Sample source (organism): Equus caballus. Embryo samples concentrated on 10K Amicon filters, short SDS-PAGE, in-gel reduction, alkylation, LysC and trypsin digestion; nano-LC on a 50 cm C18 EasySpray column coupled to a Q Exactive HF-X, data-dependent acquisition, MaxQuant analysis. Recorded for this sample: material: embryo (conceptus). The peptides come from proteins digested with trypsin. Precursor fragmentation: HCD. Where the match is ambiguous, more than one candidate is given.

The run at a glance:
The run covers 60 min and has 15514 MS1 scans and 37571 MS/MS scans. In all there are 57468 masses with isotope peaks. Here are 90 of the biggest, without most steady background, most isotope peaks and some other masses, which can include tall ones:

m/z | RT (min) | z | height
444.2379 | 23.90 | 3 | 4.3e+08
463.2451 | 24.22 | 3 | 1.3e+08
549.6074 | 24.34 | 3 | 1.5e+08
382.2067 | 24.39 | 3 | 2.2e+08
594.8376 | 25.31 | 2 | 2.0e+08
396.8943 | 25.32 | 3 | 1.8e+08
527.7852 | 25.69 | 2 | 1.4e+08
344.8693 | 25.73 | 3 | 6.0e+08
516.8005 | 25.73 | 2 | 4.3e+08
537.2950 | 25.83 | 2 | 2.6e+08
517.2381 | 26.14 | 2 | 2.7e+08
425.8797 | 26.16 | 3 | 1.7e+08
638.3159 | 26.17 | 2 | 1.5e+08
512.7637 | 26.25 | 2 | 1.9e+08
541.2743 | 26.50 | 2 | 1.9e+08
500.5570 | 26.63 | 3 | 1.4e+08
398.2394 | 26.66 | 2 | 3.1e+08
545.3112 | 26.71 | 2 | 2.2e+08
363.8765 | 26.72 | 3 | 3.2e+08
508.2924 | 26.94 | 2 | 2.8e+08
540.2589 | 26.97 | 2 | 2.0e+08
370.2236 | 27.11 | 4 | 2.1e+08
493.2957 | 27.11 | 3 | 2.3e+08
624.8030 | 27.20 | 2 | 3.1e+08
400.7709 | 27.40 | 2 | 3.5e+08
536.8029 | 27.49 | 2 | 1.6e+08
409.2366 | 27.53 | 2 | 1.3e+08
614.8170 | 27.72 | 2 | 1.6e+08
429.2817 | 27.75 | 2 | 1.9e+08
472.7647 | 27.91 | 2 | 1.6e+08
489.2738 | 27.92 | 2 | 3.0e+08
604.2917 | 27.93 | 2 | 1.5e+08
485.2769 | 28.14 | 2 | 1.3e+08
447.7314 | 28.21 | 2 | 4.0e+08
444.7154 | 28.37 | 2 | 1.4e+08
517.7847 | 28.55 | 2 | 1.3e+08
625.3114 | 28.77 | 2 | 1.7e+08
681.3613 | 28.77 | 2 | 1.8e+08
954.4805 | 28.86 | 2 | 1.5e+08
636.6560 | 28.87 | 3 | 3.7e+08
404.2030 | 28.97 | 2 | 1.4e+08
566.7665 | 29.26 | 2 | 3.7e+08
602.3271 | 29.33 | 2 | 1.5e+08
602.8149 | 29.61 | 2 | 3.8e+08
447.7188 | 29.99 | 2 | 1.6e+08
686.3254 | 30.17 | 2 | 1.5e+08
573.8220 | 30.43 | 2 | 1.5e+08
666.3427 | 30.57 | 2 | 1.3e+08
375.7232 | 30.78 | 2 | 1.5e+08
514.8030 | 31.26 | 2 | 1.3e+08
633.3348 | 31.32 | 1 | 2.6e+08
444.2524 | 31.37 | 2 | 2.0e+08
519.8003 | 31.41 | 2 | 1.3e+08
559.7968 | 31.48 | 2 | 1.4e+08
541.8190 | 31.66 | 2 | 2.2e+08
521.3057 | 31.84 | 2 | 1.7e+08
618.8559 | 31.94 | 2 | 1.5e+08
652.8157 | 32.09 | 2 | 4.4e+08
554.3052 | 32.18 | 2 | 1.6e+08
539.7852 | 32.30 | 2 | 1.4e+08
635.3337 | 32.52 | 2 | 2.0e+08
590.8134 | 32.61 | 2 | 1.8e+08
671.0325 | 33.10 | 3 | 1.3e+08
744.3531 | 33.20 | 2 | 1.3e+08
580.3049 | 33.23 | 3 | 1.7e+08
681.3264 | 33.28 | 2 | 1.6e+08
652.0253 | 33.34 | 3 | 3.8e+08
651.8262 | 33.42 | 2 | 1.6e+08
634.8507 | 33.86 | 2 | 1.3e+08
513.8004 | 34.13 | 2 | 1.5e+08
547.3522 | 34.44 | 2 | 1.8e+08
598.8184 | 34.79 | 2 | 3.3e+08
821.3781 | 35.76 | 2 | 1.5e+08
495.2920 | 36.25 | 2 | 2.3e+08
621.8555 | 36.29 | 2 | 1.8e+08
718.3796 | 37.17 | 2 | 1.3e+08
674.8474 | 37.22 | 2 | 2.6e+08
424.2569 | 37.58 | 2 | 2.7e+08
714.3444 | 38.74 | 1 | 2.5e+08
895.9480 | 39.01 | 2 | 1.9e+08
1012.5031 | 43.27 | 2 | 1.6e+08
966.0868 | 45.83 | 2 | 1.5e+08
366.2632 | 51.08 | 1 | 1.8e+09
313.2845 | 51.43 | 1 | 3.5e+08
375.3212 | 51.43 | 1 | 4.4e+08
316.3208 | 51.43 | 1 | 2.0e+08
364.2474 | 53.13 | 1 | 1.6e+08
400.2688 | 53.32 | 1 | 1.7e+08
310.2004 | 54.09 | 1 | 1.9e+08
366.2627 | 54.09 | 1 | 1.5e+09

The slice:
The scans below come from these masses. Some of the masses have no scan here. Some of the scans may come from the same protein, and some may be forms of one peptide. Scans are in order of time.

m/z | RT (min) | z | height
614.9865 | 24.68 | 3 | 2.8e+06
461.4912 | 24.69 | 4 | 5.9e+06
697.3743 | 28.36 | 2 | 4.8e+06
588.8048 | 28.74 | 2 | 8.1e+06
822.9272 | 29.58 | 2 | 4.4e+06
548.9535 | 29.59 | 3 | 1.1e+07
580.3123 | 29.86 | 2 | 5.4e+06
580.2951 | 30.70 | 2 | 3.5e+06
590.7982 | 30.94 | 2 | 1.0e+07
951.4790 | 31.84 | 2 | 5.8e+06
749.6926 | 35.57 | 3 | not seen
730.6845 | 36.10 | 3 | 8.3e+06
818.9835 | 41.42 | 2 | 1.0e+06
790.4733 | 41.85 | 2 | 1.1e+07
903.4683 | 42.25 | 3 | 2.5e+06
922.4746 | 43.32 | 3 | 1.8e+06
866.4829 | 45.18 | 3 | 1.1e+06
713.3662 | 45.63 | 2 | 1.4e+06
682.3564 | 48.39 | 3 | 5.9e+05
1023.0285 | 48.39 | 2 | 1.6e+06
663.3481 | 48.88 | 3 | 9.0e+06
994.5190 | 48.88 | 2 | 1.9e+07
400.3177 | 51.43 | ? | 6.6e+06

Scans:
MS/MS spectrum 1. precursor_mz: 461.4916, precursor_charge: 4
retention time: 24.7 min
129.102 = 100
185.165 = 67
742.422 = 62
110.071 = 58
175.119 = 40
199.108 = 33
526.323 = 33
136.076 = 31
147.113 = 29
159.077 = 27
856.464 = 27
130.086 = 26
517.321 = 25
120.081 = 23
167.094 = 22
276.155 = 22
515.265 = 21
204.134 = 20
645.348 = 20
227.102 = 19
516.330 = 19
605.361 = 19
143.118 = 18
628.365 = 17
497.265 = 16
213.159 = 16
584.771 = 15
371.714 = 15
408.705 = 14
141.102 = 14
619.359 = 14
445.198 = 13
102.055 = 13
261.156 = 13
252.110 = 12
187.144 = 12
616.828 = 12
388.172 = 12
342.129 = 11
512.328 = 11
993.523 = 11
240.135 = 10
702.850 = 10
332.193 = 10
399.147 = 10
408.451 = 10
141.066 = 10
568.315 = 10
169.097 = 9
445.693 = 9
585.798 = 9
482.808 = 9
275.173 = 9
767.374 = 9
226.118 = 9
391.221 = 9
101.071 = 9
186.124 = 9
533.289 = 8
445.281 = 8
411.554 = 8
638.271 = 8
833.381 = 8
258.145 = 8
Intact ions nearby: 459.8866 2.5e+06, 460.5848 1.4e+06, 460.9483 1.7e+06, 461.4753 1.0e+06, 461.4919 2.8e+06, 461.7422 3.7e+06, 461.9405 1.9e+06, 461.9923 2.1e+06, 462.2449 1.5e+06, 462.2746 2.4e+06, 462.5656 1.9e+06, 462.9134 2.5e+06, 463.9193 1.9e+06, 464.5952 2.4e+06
Annotation: imm(E) = 102.055 | imm(H) = 110.071 | y1 = 175.119 | a2 = 185.165 | b2 = 213.159 | internal-GPA = 226.118 | internal-PAA = 240.135 | internal-PED = 342.129 | y6^2+ = 371.714 | y15^4+ = 408.451 | y15^4+ iso1 = 408.705 | y11^3+ = 411.554 | y8^2+ = 497.265 | y4 = 516.330 | y11^2+ = 616.828 | y13^2+ = 702.850 | y6 = 742.422 | y14^2+ = 767.374 | y7 = 856.464 | y8 = 993.523
Candidate peptides: {"VIPEDGPAAHNPENVKR": 0.99}

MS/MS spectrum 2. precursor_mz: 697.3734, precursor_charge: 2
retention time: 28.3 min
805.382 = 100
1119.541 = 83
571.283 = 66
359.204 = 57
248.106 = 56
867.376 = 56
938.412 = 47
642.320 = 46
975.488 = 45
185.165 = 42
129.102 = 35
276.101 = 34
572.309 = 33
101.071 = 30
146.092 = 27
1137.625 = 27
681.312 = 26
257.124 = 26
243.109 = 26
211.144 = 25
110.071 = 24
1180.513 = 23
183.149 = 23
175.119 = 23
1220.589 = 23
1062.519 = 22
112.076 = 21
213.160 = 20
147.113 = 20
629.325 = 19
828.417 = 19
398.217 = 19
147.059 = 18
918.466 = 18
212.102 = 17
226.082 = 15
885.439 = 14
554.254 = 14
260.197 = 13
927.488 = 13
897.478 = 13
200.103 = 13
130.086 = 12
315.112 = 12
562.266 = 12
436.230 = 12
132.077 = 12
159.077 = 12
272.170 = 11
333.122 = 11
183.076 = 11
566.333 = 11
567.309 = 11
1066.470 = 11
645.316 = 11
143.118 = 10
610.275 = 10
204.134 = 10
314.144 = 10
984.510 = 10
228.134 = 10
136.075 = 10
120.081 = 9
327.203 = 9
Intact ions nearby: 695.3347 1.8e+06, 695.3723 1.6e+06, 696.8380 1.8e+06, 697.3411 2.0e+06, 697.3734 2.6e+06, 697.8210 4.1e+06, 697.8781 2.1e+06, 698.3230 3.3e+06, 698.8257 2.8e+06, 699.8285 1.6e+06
Annotation: imm(Q) = 101.071 | y1-H2O = 129.102 | y1-NH3 = 130.086 | y1 = 147.113 | b2-NH3 = 183.076 | b2 = 200.103 | b6 = 566.333 | y5 = 629.325 | y7 = 828.417 | y8 = 885.439 | y9 = 984.510
Candidate peptides: {"AQPLVGAQPNVD(cam)K": 0.25, "(cam)-AQPLVGAQPNVDK": 0.10}
Too few site-determining ions to place the modification firmly.

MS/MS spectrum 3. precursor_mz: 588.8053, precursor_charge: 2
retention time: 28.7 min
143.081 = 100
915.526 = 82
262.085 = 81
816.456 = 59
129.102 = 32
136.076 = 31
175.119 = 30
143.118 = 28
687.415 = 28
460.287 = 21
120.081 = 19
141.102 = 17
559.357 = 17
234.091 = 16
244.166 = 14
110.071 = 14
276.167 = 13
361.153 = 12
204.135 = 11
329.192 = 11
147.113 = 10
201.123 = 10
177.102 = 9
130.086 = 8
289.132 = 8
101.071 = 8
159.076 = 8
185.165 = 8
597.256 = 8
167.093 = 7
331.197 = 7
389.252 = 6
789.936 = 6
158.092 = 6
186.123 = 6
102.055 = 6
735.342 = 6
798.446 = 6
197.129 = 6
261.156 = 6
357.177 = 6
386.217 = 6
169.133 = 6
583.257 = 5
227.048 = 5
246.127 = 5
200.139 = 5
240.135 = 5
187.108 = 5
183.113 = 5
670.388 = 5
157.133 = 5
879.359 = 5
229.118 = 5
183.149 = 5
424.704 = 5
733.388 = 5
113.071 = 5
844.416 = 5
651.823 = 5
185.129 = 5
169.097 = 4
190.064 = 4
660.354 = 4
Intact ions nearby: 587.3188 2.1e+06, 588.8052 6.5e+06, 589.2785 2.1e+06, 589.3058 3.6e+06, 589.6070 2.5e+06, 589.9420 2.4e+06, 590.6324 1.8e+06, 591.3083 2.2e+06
Annotation: imm(Q) = 101.071 | imm(E) = 102.055 | internal-AI-CO = 157.133 | y1-NH3 = 158.092 | y1 = 175.119 | internal-AI = 185.129 | internal-VE-CO = 201.123 | internal-VE = 229.118 | a2 = 234.091 | b2 = 262.085 | y2 = 276.167 | internal-VEQ = 357.177 | b3 = 361.153 | y3 = 389.252 | y4 = 460.287 | y5 = 559.357 | y6-NH3 = 670.388 | y6 = 687.415 | y7-H2O = 798.446 | y7 = 816.456 | y8 = 915.526
Candidate peptides: {"(carb)-SMVEQVAITR": 0.75}

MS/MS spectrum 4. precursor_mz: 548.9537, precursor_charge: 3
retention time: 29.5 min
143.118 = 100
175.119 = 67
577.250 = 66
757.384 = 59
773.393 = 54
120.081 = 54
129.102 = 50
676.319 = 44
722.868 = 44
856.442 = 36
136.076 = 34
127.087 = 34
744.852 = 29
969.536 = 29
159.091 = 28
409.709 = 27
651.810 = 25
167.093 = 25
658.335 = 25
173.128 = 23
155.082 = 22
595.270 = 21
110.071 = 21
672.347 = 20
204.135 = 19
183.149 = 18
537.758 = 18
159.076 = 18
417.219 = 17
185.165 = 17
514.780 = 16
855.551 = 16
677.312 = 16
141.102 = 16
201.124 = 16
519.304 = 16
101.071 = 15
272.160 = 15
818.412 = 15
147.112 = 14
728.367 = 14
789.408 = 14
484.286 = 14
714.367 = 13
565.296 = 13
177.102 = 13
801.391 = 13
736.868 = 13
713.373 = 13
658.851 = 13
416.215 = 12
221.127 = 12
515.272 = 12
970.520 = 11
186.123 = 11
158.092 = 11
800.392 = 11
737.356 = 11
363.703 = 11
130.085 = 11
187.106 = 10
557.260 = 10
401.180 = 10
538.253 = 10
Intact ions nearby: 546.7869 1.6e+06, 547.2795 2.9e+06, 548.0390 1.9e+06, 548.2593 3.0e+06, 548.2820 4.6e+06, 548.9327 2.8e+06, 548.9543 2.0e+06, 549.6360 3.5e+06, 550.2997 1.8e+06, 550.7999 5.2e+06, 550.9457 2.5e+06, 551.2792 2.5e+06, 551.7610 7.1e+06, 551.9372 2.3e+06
Annotation: y1-NH3 = 158.092 | a2 = 173.128 | y1 = 175.119 | b2 = 201.124 | y4 = 417.219 | y5 = 577.250 | y6 = 676.319 | y13^2+ = 722.868 | b7 = 757.384 | y14^2+ = 773.393 | y7 = 789.408 | b8 = 856.442 | b9 = 969.536
Candidate peptides: {"VTEGRVDVLVC(cam)NAGR": 0.99}

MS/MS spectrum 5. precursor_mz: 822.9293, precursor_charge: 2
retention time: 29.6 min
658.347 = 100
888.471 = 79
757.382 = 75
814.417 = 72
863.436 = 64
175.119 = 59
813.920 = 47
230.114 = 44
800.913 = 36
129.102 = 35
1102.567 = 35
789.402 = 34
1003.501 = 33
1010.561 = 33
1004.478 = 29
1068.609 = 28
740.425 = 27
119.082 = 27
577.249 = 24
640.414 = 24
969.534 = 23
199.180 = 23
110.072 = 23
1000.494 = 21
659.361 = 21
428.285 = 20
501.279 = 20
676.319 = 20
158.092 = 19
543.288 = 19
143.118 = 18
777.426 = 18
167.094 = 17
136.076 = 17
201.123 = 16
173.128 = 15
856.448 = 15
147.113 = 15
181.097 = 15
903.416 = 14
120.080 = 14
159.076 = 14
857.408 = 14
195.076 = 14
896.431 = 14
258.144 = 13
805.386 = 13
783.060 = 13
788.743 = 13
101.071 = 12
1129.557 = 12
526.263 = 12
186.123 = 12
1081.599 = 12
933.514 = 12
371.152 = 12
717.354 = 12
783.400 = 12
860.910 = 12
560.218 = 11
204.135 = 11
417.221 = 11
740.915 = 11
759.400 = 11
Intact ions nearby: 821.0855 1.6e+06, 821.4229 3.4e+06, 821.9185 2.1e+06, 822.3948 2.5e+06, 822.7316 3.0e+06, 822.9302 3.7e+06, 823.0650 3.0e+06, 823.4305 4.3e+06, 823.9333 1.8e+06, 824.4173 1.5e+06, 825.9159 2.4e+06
The same neutral mass as scan 4, in a different charge state and at about the same time. Recurring here: scan 4's b7, b8, b9, y1, y4, y5, y6 and y7.
Annotation: y1-NH3 = 158.092 | a2 = 173.128 | y1 = 175.119 | b2 = 201.123 | y4 = 417.221 | b5-NH3 = 526.263 | b5 = 543.288 | y5-NH3 = 560.218 | y5 = 577.249 | y12^2+ = 658.347 | y6 = 676.319 | b7 = 757.382 | y7 = 789.402 | precursor-H2O^2+ = 813.920 | precursor-NH3^2+ = 814.417 | b8 = 856.448 | y8 = 888.471 | b9 = 969.534 | y9 = 1003.501 | b10 = 1068.609 | y10 = 1102.567
Candidate peptides: {"VTEGRVDVLVC(cam)NAGR": 0.99}

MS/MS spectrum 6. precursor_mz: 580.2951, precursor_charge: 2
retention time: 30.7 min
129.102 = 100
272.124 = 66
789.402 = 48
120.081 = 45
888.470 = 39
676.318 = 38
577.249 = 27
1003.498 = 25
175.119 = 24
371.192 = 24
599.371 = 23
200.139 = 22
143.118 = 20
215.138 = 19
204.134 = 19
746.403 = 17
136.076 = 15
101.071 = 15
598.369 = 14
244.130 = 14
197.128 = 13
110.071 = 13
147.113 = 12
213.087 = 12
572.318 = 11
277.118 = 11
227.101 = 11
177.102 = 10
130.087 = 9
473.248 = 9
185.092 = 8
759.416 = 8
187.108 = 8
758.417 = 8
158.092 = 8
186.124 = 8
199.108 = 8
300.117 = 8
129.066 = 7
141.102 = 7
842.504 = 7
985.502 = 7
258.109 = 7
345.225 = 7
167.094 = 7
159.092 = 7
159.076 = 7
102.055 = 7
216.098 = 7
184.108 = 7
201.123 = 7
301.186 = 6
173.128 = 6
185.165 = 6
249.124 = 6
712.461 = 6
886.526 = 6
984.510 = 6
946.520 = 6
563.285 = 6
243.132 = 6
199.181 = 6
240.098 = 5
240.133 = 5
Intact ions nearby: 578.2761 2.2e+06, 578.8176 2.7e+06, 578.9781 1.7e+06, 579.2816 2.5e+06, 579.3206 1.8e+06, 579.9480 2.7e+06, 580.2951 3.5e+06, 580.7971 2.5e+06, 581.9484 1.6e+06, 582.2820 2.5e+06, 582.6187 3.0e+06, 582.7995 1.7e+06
Compared with scan 4, the neutral mass is about 485.26 Da lighter. Shared peaks include that scan's y1, y5, y6 and y7. Moved by the same mass: scan 4's b7 to 272.124 (b2 here).
Annotation: internal-AG-CO = 101.071 | internal-AG = 129.066 | a1 = 129.102 | y1-NH3 = 158.092 | y1 = 175.119 | a2 = 244.130 | b2 = 272.124 | b3 = 371.192 | y5 = 577.249 | y6 = 676.318 | y7 = 789.402 | y8 = 888.470 | y9 = 1003.498
Candidate peptides: {"(cam)-VDVLVC(cam)NAGR": 0.80}

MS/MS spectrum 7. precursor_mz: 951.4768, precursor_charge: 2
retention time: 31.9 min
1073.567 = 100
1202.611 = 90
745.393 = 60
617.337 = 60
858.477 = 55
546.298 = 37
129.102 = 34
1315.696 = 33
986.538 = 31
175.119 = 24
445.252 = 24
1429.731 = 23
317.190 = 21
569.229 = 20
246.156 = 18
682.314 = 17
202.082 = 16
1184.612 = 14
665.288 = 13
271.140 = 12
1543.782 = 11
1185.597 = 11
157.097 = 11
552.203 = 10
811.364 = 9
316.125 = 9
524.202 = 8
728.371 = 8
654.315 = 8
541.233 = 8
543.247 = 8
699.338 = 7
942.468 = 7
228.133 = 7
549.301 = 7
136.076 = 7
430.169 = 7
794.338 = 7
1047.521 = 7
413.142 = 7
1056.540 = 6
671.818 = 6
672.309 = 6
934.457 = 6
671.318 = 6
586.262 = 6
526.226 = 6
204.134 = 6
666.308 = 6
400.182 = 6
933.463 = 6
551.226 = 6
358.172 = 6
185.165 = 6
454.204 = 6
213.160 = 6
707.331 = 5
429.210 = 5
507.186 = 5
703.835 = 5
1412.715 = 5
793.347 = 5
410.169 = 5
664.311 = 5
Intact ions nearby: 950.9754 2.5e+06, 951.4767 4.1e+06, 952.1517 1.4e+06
Annotation: a2 = 129.102 | b2 = 157.097 | y1 = 175.119 | internal-NS = 202.082 | internal-NL = 228.133 | y2 = 246.156 | b3 = 271.140 | internal-NSN = 316.125 | y3 = 317.190 | b4 = 358.172 | internal-SNNL = 429.210 | internal-NSNN = 430.169 | y4 = 445.252 | b5-H2O = 454.204 | y5 = 546.298 | b6-NH3 = 569.229 | b6 = 586.262 | y6 = 617.337 | b7-NH3 = 682.314 | b7 = 699.338 | y7-NH3 = 728.371 | y7 = 745.393 | b8-NH3 = 811.364 | y8 = 858.477 | precursor-NH3^2+ = 942.468 | y9 = 986.538 | y10-NH3 = 1056.540 | y10 = 1073.567 | y11 = 1202.611 | y12 = 1315.696 | y13-NH3 = 1412.715 | y13 = 1429.731 | y14 = 1543.782
Candidate peptides: {"GVNSNNLESQLQATQAAR with an M+1 precursor": 0.99}

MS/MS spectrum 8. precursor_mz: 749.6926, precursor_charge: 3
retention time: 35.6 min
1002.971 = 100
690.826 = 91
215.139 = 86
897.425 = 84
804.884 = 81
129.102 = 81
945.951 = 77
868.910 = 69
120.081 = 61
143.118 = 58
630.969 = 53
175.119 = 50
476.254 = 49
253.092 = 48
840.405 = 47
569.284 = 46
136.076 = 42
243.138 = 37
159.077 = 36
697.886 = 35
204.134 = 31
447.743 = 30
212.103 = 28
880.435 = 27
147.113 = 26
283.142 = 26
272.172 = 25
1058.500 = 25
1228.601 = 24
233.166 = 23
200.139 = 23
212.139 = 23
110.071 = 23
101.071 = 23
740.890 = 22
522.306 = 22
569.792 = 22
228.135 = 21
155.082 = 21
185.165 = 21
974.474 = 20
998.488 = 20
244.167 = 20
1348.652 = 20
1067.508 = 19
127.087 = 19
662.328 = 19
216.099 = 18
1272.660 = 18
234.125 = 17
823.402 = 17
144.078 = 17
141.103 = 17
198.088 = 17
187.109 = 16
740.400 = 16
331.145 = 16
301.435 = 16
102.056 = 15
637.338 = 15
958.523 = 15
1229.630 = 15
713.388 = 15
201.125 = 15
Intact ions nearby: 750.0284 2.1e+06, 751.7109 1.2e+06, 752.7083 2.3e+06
Annotation: imm(E) = 102.056 | imm(F) = 120.081 | internal-GP-CO = 127.087 | internal-GP = 155.082 | y1 = 175.119 | internal-GGP = 212.103 | a2 = 215.139 | b2 = 243.138 | internal-PGGA = 283.142 | y7^2+ = 447.743 | y4 = 522.306 | y9^2+ = 569.284 | y5 = 637.338 | y11^2+ = 662.328 | y12^2+ = 690.826 | y14^2+ = 804.884 | y15^2+ = 840.405 | y16^2+ = 868.910 | y17^2+ = 897.425 | y18^2+ = 945.951 | y19^2+ = 974.474 | y20^2+ = 1002.971 | y21-H2O^2+ = 1058.500 | y21^2+ = 1067.508
Candidate peptides: {"LEGGPGGALDGADAD(cam)TRDLFSR": 0.35, "LEGGPGGALDGADADTRD(cam)LFSR": 0.30}
Too few site-determining ions to place the modification firmly.

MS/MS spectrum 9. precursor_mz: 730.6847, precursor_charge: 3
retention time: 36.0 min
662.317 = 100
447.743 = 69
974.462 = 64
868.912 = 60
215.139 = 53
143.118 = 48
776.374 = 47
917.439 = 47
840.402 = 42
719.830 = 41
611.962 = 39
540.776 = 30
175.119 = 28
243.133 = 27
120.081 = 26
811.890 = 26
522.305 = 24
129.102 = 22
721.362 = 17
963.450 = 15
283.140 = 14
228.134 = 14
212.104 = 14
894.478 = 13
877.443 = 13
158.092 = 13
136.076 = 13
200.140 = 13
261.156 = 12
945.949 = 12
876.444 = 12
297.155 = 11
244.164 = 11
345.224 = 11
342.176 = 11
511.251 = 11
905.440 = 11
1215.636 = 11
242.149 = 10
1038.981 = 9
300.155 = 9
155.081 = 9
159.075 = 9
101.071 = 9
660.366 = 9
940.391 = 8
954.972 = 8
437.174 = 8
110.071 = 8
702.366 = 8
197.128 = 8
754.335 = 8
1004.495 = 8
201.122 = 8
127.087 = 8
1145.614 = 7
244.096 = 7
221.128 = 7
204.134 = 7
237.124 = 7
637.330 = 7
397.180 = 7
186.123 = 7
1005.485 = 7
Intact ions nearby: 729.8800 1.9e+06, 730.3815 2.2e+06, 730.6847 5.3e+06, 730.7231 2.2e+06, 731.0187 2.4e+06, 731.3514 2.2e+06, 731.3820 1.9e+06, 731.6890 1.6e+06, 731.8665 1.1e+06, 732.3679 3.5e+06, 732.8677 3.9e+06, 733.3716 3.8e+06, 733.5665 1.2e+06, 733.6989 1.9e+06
Annotation: imm(F) = 120.081 | internal-GP-CO = 127.087 | internal-GP = 155.081 | y1-NH3 = 158.092 | y1 = 175.119 | internal-GGP = 212.104 | a2 = 215.139 | internal-GAL = 242.149 | b2 = 243.133 | internal-PGGA = 283.140 | b3 = 300.155 | y7^2+ = 447.743 | b6 = 511.251 | y4 = 522.305 | y9^2+ = 540.776 | y5 = 637.330 | y12^2+ = 662.317 | y13^2+ = 719.830 | y14^2+ = 776.374 | y15^2+ = 811.890 | y16^2+ = 840.402 | y17^2+ = 868.912 | y7 = 894.478 | y18^2+ = 917.439 | y19^2+ = 945.949 | y20^2+ = 974.462 | y21^2+ = 1038.981
Candidate peptides: {"LEGGPGGALDGADADTRDLFSR": 0.99}

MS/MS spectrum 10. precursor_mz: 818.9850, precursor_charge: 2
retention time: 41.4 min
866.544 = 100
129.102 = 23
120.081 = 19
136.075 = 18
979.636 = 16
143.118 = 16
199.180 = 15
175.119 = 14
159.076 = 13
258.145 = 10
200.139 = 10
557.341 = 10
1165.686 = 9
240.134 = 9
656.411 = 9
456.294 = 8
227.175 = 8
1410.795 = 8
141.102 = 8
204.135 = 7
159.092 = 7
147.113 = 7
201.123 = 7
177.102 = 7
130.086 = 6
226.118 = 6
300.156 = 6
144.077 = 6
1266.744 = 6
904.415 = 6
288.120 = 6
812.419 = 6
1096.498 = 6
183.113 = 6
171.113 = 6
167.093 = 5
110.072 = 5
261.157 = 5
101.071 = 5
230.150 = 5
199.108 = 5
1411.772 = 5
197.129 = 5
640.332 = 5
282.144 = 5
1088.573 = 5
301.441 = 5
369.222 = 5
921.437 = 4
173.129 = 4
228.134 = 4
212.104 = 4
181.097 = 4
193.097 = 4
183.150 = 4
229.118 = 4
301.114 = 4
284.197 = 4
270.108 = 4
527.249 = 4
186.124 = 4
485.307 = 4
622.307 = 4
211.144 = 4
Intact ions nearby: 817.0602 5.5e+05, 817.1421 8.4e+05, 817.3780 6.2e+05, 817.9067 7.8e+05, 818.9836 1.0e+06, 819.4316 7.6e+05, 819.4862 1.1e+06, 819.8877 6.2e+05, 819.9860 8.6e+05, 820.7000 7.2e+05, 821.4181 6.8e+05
Annotation: y1 = 175.119 | a2 = 199.180 | b2 = 227.175 | internal-LGS-H2O = 240.134 | internal-LGS = 258.145 | b3 = 284.197 | y4 = 456.294 | y5 = 557.341 | b6-H2O = 640.332 | y6 = 656.411 | y8 = 866.544 | y9 = 979.636 | y10 = 1165.686 | y11 = 1266.744 | y13 = 1410.795
Candidate peptides: {"LLGSTE(cam)LPIVTPALR": 0.90}

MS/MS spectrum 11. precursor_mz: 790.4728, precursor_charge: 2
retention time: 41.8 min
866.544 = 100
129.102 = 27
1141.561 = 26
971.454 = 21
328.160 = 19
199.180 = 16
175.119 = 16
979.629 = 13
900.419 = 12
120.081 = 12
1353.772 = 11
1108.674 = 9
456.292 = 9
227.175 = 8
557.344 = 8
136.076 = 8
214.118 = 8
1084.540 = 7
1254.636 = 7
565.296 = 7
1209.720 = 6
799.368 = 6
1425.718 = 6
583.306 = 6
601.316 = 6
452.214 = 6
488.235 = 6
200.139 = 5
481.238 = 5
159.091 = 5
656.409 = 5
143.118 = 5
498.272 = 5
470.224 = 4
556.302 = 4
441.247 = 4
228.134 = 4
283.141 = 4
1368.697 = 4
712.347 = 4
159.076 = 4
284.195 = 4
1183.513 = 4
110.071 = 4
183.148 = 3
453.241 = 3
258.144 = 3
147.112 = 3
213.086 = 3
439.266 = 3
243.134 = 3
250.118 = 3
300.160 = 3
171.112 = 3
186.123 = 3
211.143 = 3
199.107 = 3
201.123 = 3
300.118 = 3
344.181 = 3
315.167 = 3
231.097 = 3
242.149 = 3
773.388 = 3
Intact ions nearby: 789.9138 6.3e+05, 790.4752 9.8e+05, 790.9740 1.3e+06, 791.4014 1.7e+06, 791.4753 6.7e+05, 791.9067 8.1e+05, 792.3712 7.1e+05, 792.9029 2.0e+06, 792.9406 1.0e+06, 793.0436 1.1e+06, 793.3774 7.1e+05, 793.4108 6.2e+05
Compared with scan 10, the neutral mass is about 57.02 Da lighter. The peaks in common include that scan's b2, b3, y1, y4, y5, y6, y8 and y9. Moved by the same mass: scan 10's y10 to 1108.674, y11 to 1209.720, y13 to 1353.772.
Annotation: internal-LG-CO = 143.118 | internal-LG = 171.112 | y1 = 175.119 | internal-LP-CO = 183.148 | internal-TP = 199.107 | a2 = 199.180 | internal-VT = 201.123 | internal-LP = 211.143 | internal-TE-H2O = 213.086 | b2 = 227.175 | internal-TE = 231.097 | internal-EL = 243.134 | internal-LGS = 258.144 | b3 = 284.195 | internal-TEL = 344.181 | y4-NH3 = 439.266 | y4 = 456.292 | y5 = 557.344 | b6-H2O = 583.306 | b6 = 601.316 | y6 = 656.409 | y8 = 866.544 | y9 = 979.629 | y10 = 1108.674 | y11 = 1209.720 | y13 = 1353.772
Candidate peptides: {"LLGSTELPIVTPALR": 0.99}

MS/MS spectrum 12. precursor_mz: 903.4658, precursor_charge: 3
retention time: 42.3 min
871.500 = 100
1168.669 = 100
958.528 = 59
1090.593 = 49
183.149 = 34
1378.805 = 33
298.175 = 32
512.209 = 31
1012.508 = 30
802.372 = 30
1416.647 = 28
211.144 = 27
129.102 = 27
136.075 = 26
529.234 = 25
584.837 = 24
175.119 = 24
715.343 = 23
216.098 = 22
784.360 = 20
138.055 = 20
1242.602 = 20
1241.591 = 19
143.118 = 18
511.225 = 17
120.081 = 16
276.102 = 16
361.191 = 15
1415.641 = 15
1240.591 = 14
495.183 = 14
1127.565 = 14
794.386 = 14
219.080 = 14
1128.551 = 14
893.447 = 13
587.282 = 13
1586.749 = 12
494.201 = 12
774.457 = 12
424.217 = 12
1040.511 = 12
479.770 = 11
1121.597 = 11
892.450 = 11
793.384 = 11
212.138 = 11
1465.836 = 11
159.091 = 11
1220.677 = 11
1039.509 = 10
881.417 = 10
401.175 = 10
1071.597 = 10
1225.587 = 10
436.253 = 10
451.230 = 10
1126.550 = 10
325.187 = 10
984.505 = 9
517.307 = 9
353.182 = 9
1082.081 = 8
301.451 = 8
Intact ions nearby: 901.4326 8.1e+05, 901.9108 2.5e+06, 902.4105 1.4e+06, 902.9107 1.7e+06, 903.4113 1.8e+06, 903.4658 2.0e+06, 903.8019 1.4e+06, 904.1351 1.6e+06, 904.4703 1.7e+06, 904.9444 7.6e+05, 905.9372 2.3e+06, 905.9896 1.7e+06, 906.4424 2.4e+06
Annotation: imm(Y) = 136.075 | y1 = 175.119 | internal-PL-CO = 183.149 | internal-PL = 211.144 | b2 = 216.098 | internal-SPL = 298.175 | internal-PPGT = 353.182 | b4 = 401.175 | internal-PPGTA = 424.217 | y9^2+ = 436.253 | y10^2+ = 479.770 | b6-H2O = 511.225 | b6-NH3 = 512.209 | y5 = 517.307 | b6 = 529.234 | y12^2+ = 584.837 | internal-PPGTAY = 587.282 | y9 = 871.500 | b10 = 881.417 | y10 = 958.528 | y22-NH3^2+ = 1082.081 | y22^2+ = 1090.593 | y12 = 1168.669 | y14 = 1378.805 | y15 = 1465.836
Candidate peptides: {"NTNAGAPPGTAYQSPLPLSPGSLSALAR": 0.90}

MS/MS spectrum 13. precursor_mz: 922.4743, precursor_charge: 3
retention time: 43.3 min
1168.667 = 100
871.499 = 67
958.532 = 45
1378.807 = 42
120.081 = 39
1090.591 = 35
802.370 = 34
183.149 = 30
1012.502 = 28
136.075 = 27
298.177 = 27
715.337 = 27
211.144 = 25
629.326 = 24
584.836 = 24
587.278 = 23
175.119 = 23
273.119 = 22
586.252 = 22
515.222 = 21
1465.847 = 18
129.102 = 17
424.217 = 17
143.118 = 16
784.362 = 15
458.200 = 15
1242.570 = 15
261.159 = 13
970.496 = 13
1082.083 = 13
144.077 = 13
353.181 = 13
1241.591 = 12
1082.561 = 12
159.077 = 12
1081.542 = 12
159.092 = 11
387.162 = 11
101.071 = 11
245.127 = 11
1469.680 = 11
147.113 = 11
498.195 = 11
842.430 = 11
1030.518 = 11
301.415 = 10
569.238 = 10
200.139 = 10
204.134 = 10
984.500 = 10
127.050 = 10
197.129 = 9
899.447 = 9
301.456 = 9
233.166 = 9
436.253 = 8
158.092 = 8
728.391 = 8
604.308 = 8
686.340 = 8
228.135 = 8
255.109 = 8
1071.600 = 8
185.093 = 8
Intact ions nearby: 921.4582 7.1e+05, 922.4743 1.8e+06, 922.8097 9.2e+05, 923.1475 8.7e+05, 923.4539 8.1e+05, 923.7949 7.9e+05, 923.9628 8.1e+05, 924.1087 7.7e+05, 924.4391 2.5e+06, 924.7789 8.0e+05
Annotation: imm(Q) = 101.071 | imm(Y) = 136.075 | a1 = 144.077 | y1-NH3 = 158.092 | internal-GT = 159.077 | y1 = 175.119 | internal-PL-CO = 183.149 | internal-SP = 185.093 | internal-PL = 211.144 | a2 = 245.127 | b2-H2O = 255.109 | b2 = 273.119 | internal-SPL = 298.177 | internal-PPGT = 353.181 | b3 = 387.162 | internal-PPGTA = 424.217 | y9^2+ = 436.253 | b4 = 458.200 | b5-NH3 = 498.195 | b5 = 515.222 | y12^2+ = 584.836 | internal-PPGTAY = 587.278 | y9 = 871.499 | y10 = 958.532 | y22-NH3^2+ = 1082.083 | y22^2+ = 1090.591 | y12 = 1168.667 | y14 = 1378.807 | y15 = 1465.847
Candidate peptides: {"(cam)-NTNAGAPPGTAYQSPLPLSPGSLSALAR": 0.35}

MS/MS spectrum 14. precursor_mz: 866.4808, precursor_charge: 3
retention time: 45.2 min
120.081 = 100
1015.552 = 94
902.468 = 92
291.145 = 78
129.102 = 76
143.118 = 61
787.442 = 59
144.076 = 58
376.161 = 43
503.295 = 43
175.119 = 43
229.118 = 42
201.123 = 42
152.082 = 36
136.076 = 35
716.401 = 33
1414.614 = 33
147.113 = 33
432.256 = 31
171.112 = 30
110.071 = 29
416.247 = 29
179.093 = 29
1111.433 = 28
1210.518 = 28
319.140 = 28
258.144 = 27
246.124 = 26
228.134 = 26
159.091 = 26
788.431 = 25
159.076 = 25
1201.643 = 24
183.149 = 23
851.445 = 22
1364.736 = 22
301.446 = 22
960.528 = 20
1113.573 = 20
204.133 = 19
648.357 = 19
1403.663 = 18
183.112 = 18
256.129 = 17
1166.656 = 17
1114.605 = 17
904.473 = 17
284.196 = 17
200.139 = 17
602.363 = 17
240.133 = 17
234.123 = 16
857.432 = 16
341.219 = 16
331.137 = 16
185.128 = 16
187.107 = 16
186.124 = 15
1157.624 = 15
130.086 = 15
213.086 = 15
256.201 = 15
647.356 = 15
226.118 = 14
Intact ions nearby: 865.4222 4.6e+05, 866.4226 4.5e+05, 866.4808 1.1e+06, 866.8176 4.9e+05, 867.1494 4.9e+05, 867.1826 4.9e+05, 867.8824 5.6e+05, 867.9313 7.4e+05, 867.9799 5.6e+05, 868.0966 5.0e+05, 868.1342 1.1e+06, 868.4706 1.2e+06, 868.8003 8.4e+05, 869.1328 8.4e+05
Annotation: imm(H) = 110.071 | a2 = 143.118 | b2 = 171.112 | y1 = 175.119 | internal-PAG = 226.118 | internal-GAV = 228.134 | internal-VAS-H2O = 240.133 | a3 = 256.201 | internal-VAS = 258.144 | b3 = 284.196 | b4 = 341.219 | y4 = 432.256 | y5 = 503.295 | y6 = 602.363 | y7 = 716.401 | y8 = 787.442 | y9 = 902.468 | y10 = 1015.552 | y11 = 1114.605 | y24^2+ = 1157.624 | y12 = 1201.643
Candidate peptides: {"GLLGPLELHPAGAVASVLDANVAGTVR": 0.99}

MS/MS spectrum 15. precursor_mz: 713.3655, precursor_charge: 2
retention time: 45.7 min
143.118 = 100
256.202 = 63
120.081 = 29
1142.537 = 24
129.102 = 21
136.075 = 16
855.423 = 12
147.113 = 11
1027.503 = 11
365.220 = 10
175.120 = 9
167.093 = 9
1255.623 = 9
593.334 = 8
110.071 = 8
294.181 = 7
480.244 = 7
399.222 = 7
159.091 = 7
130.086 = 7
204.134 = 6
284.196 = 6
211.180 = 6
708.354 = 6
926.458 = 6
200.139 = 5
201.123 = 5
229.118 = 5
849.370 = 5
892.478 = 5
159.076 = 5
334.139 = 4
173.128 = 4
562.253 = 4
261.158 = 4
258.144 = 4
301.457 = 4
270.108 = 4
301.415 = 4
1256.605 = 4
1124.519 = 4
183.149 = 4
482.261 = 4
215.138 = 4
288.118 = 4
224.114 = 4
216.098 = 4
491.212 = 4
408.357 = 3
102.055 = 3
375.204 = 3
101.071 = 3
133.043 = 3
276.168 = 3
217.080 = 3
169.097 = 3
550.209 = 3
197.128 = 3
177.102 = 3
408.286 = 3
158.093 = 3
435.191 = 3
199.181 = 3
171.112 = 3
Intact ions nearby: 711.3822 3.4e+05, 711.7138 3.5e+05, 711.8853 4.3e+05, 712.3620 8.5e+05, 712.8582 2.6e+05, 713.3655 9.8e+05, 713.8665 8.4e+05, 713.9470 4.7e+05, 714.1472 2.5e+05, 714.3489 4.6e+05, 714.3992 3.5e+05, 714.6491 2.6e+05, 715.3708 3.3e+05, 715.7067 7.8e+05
Annotation: imm(F) = 120.081 | y1-H2O = 129.102 | y1-NH3 = 130.086 | a1 = 143.118 | y1 = 147.113 | b1 = 171.112 | internal-LD-CO = 201.123 | internal-DT = 217.080 | internal-LD = 229.118 | a2 = 256.202 | internal-DTA-H2O = 270.108 | y2-H2O = 276.168 | b2 = 284.196 | internal-DTA = 288.118 | y2 = 294.181 | internal-AFD = 334.139 | y3 = 365.220 | b3 = 399.222 | y4 = 480.244 | b4-H2O = 482.261 | internal-FDLD = 491.212 | y5 = 593.334 | y6 = 708.354 | y7 = 855.423 | y8 = 926.458 | y9 = 1027.503 | y10-H2O = 1124.519 | y10 = 1142.537 | y11 = 1255.623
Candidate peptides: {"(cam)-LLDTAFDLDAFK": 0.85}

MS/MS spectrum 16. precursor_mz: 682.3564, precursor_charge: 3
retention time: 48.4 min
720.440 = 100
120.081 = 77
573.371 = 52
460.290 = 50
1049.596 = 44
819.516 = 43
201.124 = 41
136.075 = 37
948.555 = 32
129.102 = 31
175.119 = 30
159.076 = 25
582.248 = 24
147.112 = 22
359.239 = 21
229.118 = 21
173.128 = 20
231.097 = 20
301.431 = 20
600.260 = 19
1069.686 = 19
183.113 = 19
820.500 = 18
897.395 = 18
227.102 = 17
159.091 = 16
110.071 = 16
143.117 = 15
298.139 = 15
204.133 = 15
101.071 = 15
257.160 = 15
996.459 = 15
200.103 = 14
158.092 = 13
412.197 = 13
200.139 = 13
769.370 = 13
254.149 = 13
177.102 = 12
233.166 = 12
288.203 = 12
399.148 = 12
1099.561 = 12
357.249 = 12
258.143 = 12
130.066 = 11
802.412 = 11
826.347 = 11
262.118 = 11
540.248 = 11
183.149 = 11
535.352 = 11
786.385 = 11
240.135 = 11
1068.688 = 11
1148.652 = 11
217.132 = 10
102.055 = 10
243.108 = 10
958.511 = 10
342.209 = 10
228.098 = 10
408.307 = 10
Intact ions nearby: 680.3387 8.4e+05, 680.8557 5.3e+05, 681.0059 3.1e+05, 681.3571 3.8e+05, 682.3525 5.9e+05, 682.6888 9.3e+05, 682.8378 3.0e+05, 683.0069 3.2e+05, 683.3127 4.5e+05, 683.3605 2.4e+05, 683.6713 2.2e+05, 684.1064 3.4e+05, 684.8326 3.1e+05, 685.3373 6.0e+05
Annotation: imm(Q) = 101.071 | a1 = 102.055 | imm(F) = 120.081 | y1-NH3 = 158.092 | y1 = 175.119 | internal-AQ = 200.103 | a2 = 201.124 | internal-PE = 227.102 | b2 = 229.118 | internal-TE = 231.097 | y2 = 288.203 | internal-PEA = 298.139 | y3-NH3 = 342.209 | y3 = 359.239 | internal-D(cam)PE = 399.148 | y4 = 460.290 | y5 = 573.371 | b5-H2O = 582.248 | b5 = 600.260 | y6 = 720.440 | y7 = 819.516 | b7 = 826.347 | b8 = 897.395 | y8 = 948.555 | y17^2+ = 958.511 | b9 = 996.459 | y9 = 1049.596 | y10 = 1148.652
Candidate peptides: {"EVAQD(cam)PEAVTEVFLTALR": 0.60, "(cam)-EVAQDPEAVTEVFLTALR": 0.05}
Too few site-determining ions to place the modification firmly.

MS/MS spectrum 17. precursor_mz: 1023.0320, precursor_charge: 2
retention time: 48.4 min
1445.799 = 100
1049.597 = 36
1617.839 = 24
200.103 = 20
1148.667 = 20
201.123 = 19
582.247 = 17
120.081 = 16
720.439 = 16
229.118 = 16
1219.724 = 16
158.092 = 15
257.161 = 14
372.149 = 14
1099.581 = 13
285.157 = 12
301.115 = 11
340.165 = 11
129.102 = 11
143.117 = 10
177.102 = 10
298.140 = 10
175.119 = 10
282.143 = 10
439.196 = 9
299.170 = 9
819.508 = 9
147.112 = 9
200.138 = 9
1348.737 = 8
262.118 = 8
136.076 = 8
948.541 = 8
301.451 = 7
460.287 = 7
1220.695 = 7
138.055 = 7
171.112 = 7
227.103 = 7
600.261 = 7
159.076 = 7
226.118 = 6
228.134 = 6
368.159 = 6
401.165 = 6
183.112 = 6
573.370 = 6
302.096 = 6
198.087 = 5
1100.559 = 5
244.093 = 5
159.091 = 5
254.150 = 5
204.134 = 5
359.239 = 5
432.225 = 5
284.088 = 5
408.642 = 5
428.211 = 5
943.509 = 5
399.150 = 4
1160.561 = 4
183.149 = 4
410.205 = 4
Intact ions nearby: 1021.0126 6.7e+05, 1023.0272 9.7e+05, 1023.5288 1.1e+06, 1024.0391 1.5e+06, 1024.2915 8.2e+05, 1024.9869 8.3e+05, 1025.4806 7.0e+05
Annotation: imm(F) = 120.081 | internal-VA-CO = 143.117 | y1-NH3 = 158.092 | internal-VA = 171.112 | y1 = 175.119 | internal-AQ = 200.103 | a2 = 201.123 | internal-PE = 227.103 | b2 = 229.118 | b3-H2O = 282.143 | internal-PEA = 298.140 | internal-VAQ = 299.170 | internal-QD(cam) = 301.115 | y3 = 359.239 | internal-AQD(cam) = 372.149 | internal-D(cam)PE = 399.150 | b4-H2O = 410.205 | b4 = 428.211 | y4 = 460.287 | y5 = 573.370 | b5-H2O = 582.247 | b5 = 600.261 | y6 = 720.439 | y7 = 819.508 | y8 = 948.541 | y9 = 1049.597 | y10 = 1148.667 | y12 = 1348.737 | y13 = 1445.799 | y14 = 1617.839
Candidate peptides: {"EVAQD(cam)PEAVTEVFLTALR": 0.90}

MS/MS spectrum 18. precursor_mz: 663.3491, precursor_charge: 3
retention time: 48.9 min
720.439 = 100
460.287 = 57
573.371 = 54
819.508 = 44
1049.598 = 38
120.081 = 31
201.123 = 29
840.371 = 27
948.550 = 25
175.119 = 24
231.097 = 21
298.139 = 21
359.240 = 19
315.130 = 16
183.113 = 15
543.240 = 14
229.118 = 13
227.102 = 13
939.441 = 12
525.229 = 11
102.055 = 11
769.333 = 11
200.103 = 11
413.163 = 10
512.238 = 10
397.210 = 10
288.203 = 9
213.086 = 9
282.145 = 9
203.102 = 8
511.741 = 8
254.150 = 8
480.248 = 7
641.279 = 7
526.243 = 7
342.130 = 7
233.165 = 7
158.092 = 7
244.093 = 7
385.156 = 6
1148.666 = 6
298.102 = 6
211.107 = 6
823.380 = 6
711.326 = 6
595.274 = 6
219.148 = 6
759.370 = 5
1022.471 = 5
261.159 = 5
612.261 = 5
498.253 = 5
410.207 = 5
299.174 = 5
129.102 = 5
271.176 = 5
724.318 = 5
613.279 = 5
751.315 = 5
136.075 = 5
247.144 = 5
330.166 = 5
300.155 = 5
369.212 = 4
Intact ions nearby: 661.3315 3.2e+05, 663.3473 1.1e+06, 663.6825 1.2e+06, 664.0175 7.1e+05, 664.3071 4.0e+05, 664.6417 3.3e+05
Against scan 17, the neutral mass is about 57.02 Da lighter. Recurring here: scan 17's y3, y4, y5, y6, y7, y8, y9 and y10. Shifted by that mass: that scan's b5 to 543.240.
Annotation: a1 = 102.055 | imm(F) = 120.081 | y1-NH3 = 158.092 | y1 = 175.119 | internal-AQ = 200.103 | a2 = 201.123 | internal-TE-CO = 203.102 | b2-H2O = 211.107 | internal-DP = 213.086 | internal-VF-CO = 219.148 | internal-PE = 227.102 | b2 = 229.118 | internal-TE = 231.097 | internal-FL-CO = 233.165 | internal-QD = 244.093 | internal-VF = 247.144 | internal-FL = 261.159 | y2-NH3 = 271.176 | b3-H2O = 282.145 | y2 = 288.203 | internal-PEA = 298.139 | b3 = 300.155 | internal-AQD = 315.130 | internal-VTE = 330.166 | internal-DPE = 342.130 | y3 = 359.240 | internal-PEAV = 397.210 | b4-H2O = 410.207 | internal-DPEA = 413.163 | y4 = 460.287 | internal-PEAVT = 498.253 | b5-H2O = 525.229 | b5 = 543.240 | y5 = 573.371 | y6 = 720.439 | b7 = 769.333 | y7 = 819.508 | b8 = 840.371 | b9 = 939.441 | y8 = 948.550 | b10-H2O = 1022.471 | y9 = 1049.598 | y10 = 1148.666
Candidate peptides: {"EVAQDPEAVTEVFLTALR": 0.99}

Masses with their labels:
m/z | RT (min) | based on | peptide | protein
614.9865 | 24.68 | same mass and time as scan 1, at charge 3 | VIPEDGPAAHNPENVKR | OGDH
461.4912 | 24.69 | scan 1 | VIPEDGPAAHNPENVKR | OGDH
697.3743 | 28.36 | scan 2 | AQPLVGAQPNVD(cam)K (only a guess) | OGDH, if the peptide is right
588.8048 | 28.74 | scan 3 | (carb)-SMVEQVAITR (uncertain) | OGDH, if the peptide is right
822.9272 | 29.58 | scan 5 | VTEGRVDVLVC(cam)NAGR | HSD17B1
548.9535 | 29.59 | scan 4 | VTEGRVDVLVC(cam)NAGR | HSD17B1
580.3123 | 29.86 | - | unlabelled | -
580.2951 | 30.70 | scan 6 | (cam)-VDVLVC(cam)NAGR (uncertain) | HSD17B1, if the peptide is right
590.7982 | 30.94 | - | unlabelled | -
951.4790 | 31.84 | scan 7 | GVNSNNLESQLQATQAAR with an M+1 precursor | Importin subunit alpha (A0A3Q2H8G1)
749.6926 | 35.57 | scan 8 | LEGGPGGALDGADAD(cam)TRDLFSR (only a guess) | HSD17B1, if the peptide is right
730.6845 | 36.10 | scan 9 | LEGGPGGALDGADADTRDLFSR | HSD17B1
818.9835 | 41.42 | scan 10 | LLGSTE(cam)LPIVTPALR | Importin subunit alpha (A0A3Q2H8G1)
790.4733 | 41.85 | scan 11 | LLGSTELPIVTPALR | Importin subunit alpha (A0A3Q2H8G1)
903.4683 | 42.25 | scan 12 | NTNAGAPPGTAYQSPLPLSPGSLSALAR | OGDH
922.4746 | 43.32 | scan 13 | (cam)-NTNAGAPPGTAYQSPLPLSPGSLSALAR (only a guess) | OGDH, if the peptide is right
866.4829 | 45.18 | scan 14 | GLLGPLELHPAGAVASVLDANVAGTVR | HSD17B1
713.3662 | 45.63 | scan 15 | (cam)-LLDTAFDLDAFK | OGDH
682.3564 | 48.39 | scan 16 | EVAQD(cam)PEAVTEVFLTALR (uncertain) | HSD17B1, if the peptide is right
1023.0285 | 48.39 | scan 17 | EVAQD(cam)PEAVTEVFLTALR | HSD17B1
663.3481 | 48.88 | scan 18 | EVAQDPEAVTEVFLTALR | HSD17B1
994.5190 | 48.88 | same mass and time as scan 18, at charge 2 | EVAQDPEAVTEVFLTALR | HSD17B1
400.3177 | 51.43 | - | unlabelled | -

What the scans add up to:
- Scans 1, 12 and 15: 3 peptides of 2-oxoglutarate dehydrogenase complex component E1 (OGDH, F6WSE2). These scans cover residues 82-109, 913-929 and 1038-1049 of its 1052 residues. Scans 2, 3 and 13 may belong here too.
- Scans 4, 5, 9, 14, 17 and 18: 4 peptides of Estradiol 17-beta-dehydrogenase (HSD17B1, A0A5K1UDC8). These scans cover residues 80-121, 197-218 and 229-246 of its 318 residues. Scans 6, 8 and 16 may belong here too.
- Scans 7, 10 and 11: 2 peptides of Importin subunit alpha (A0A3Q2H8G1). These scans cover residues 94-111 and 311-325 of its 539 residues.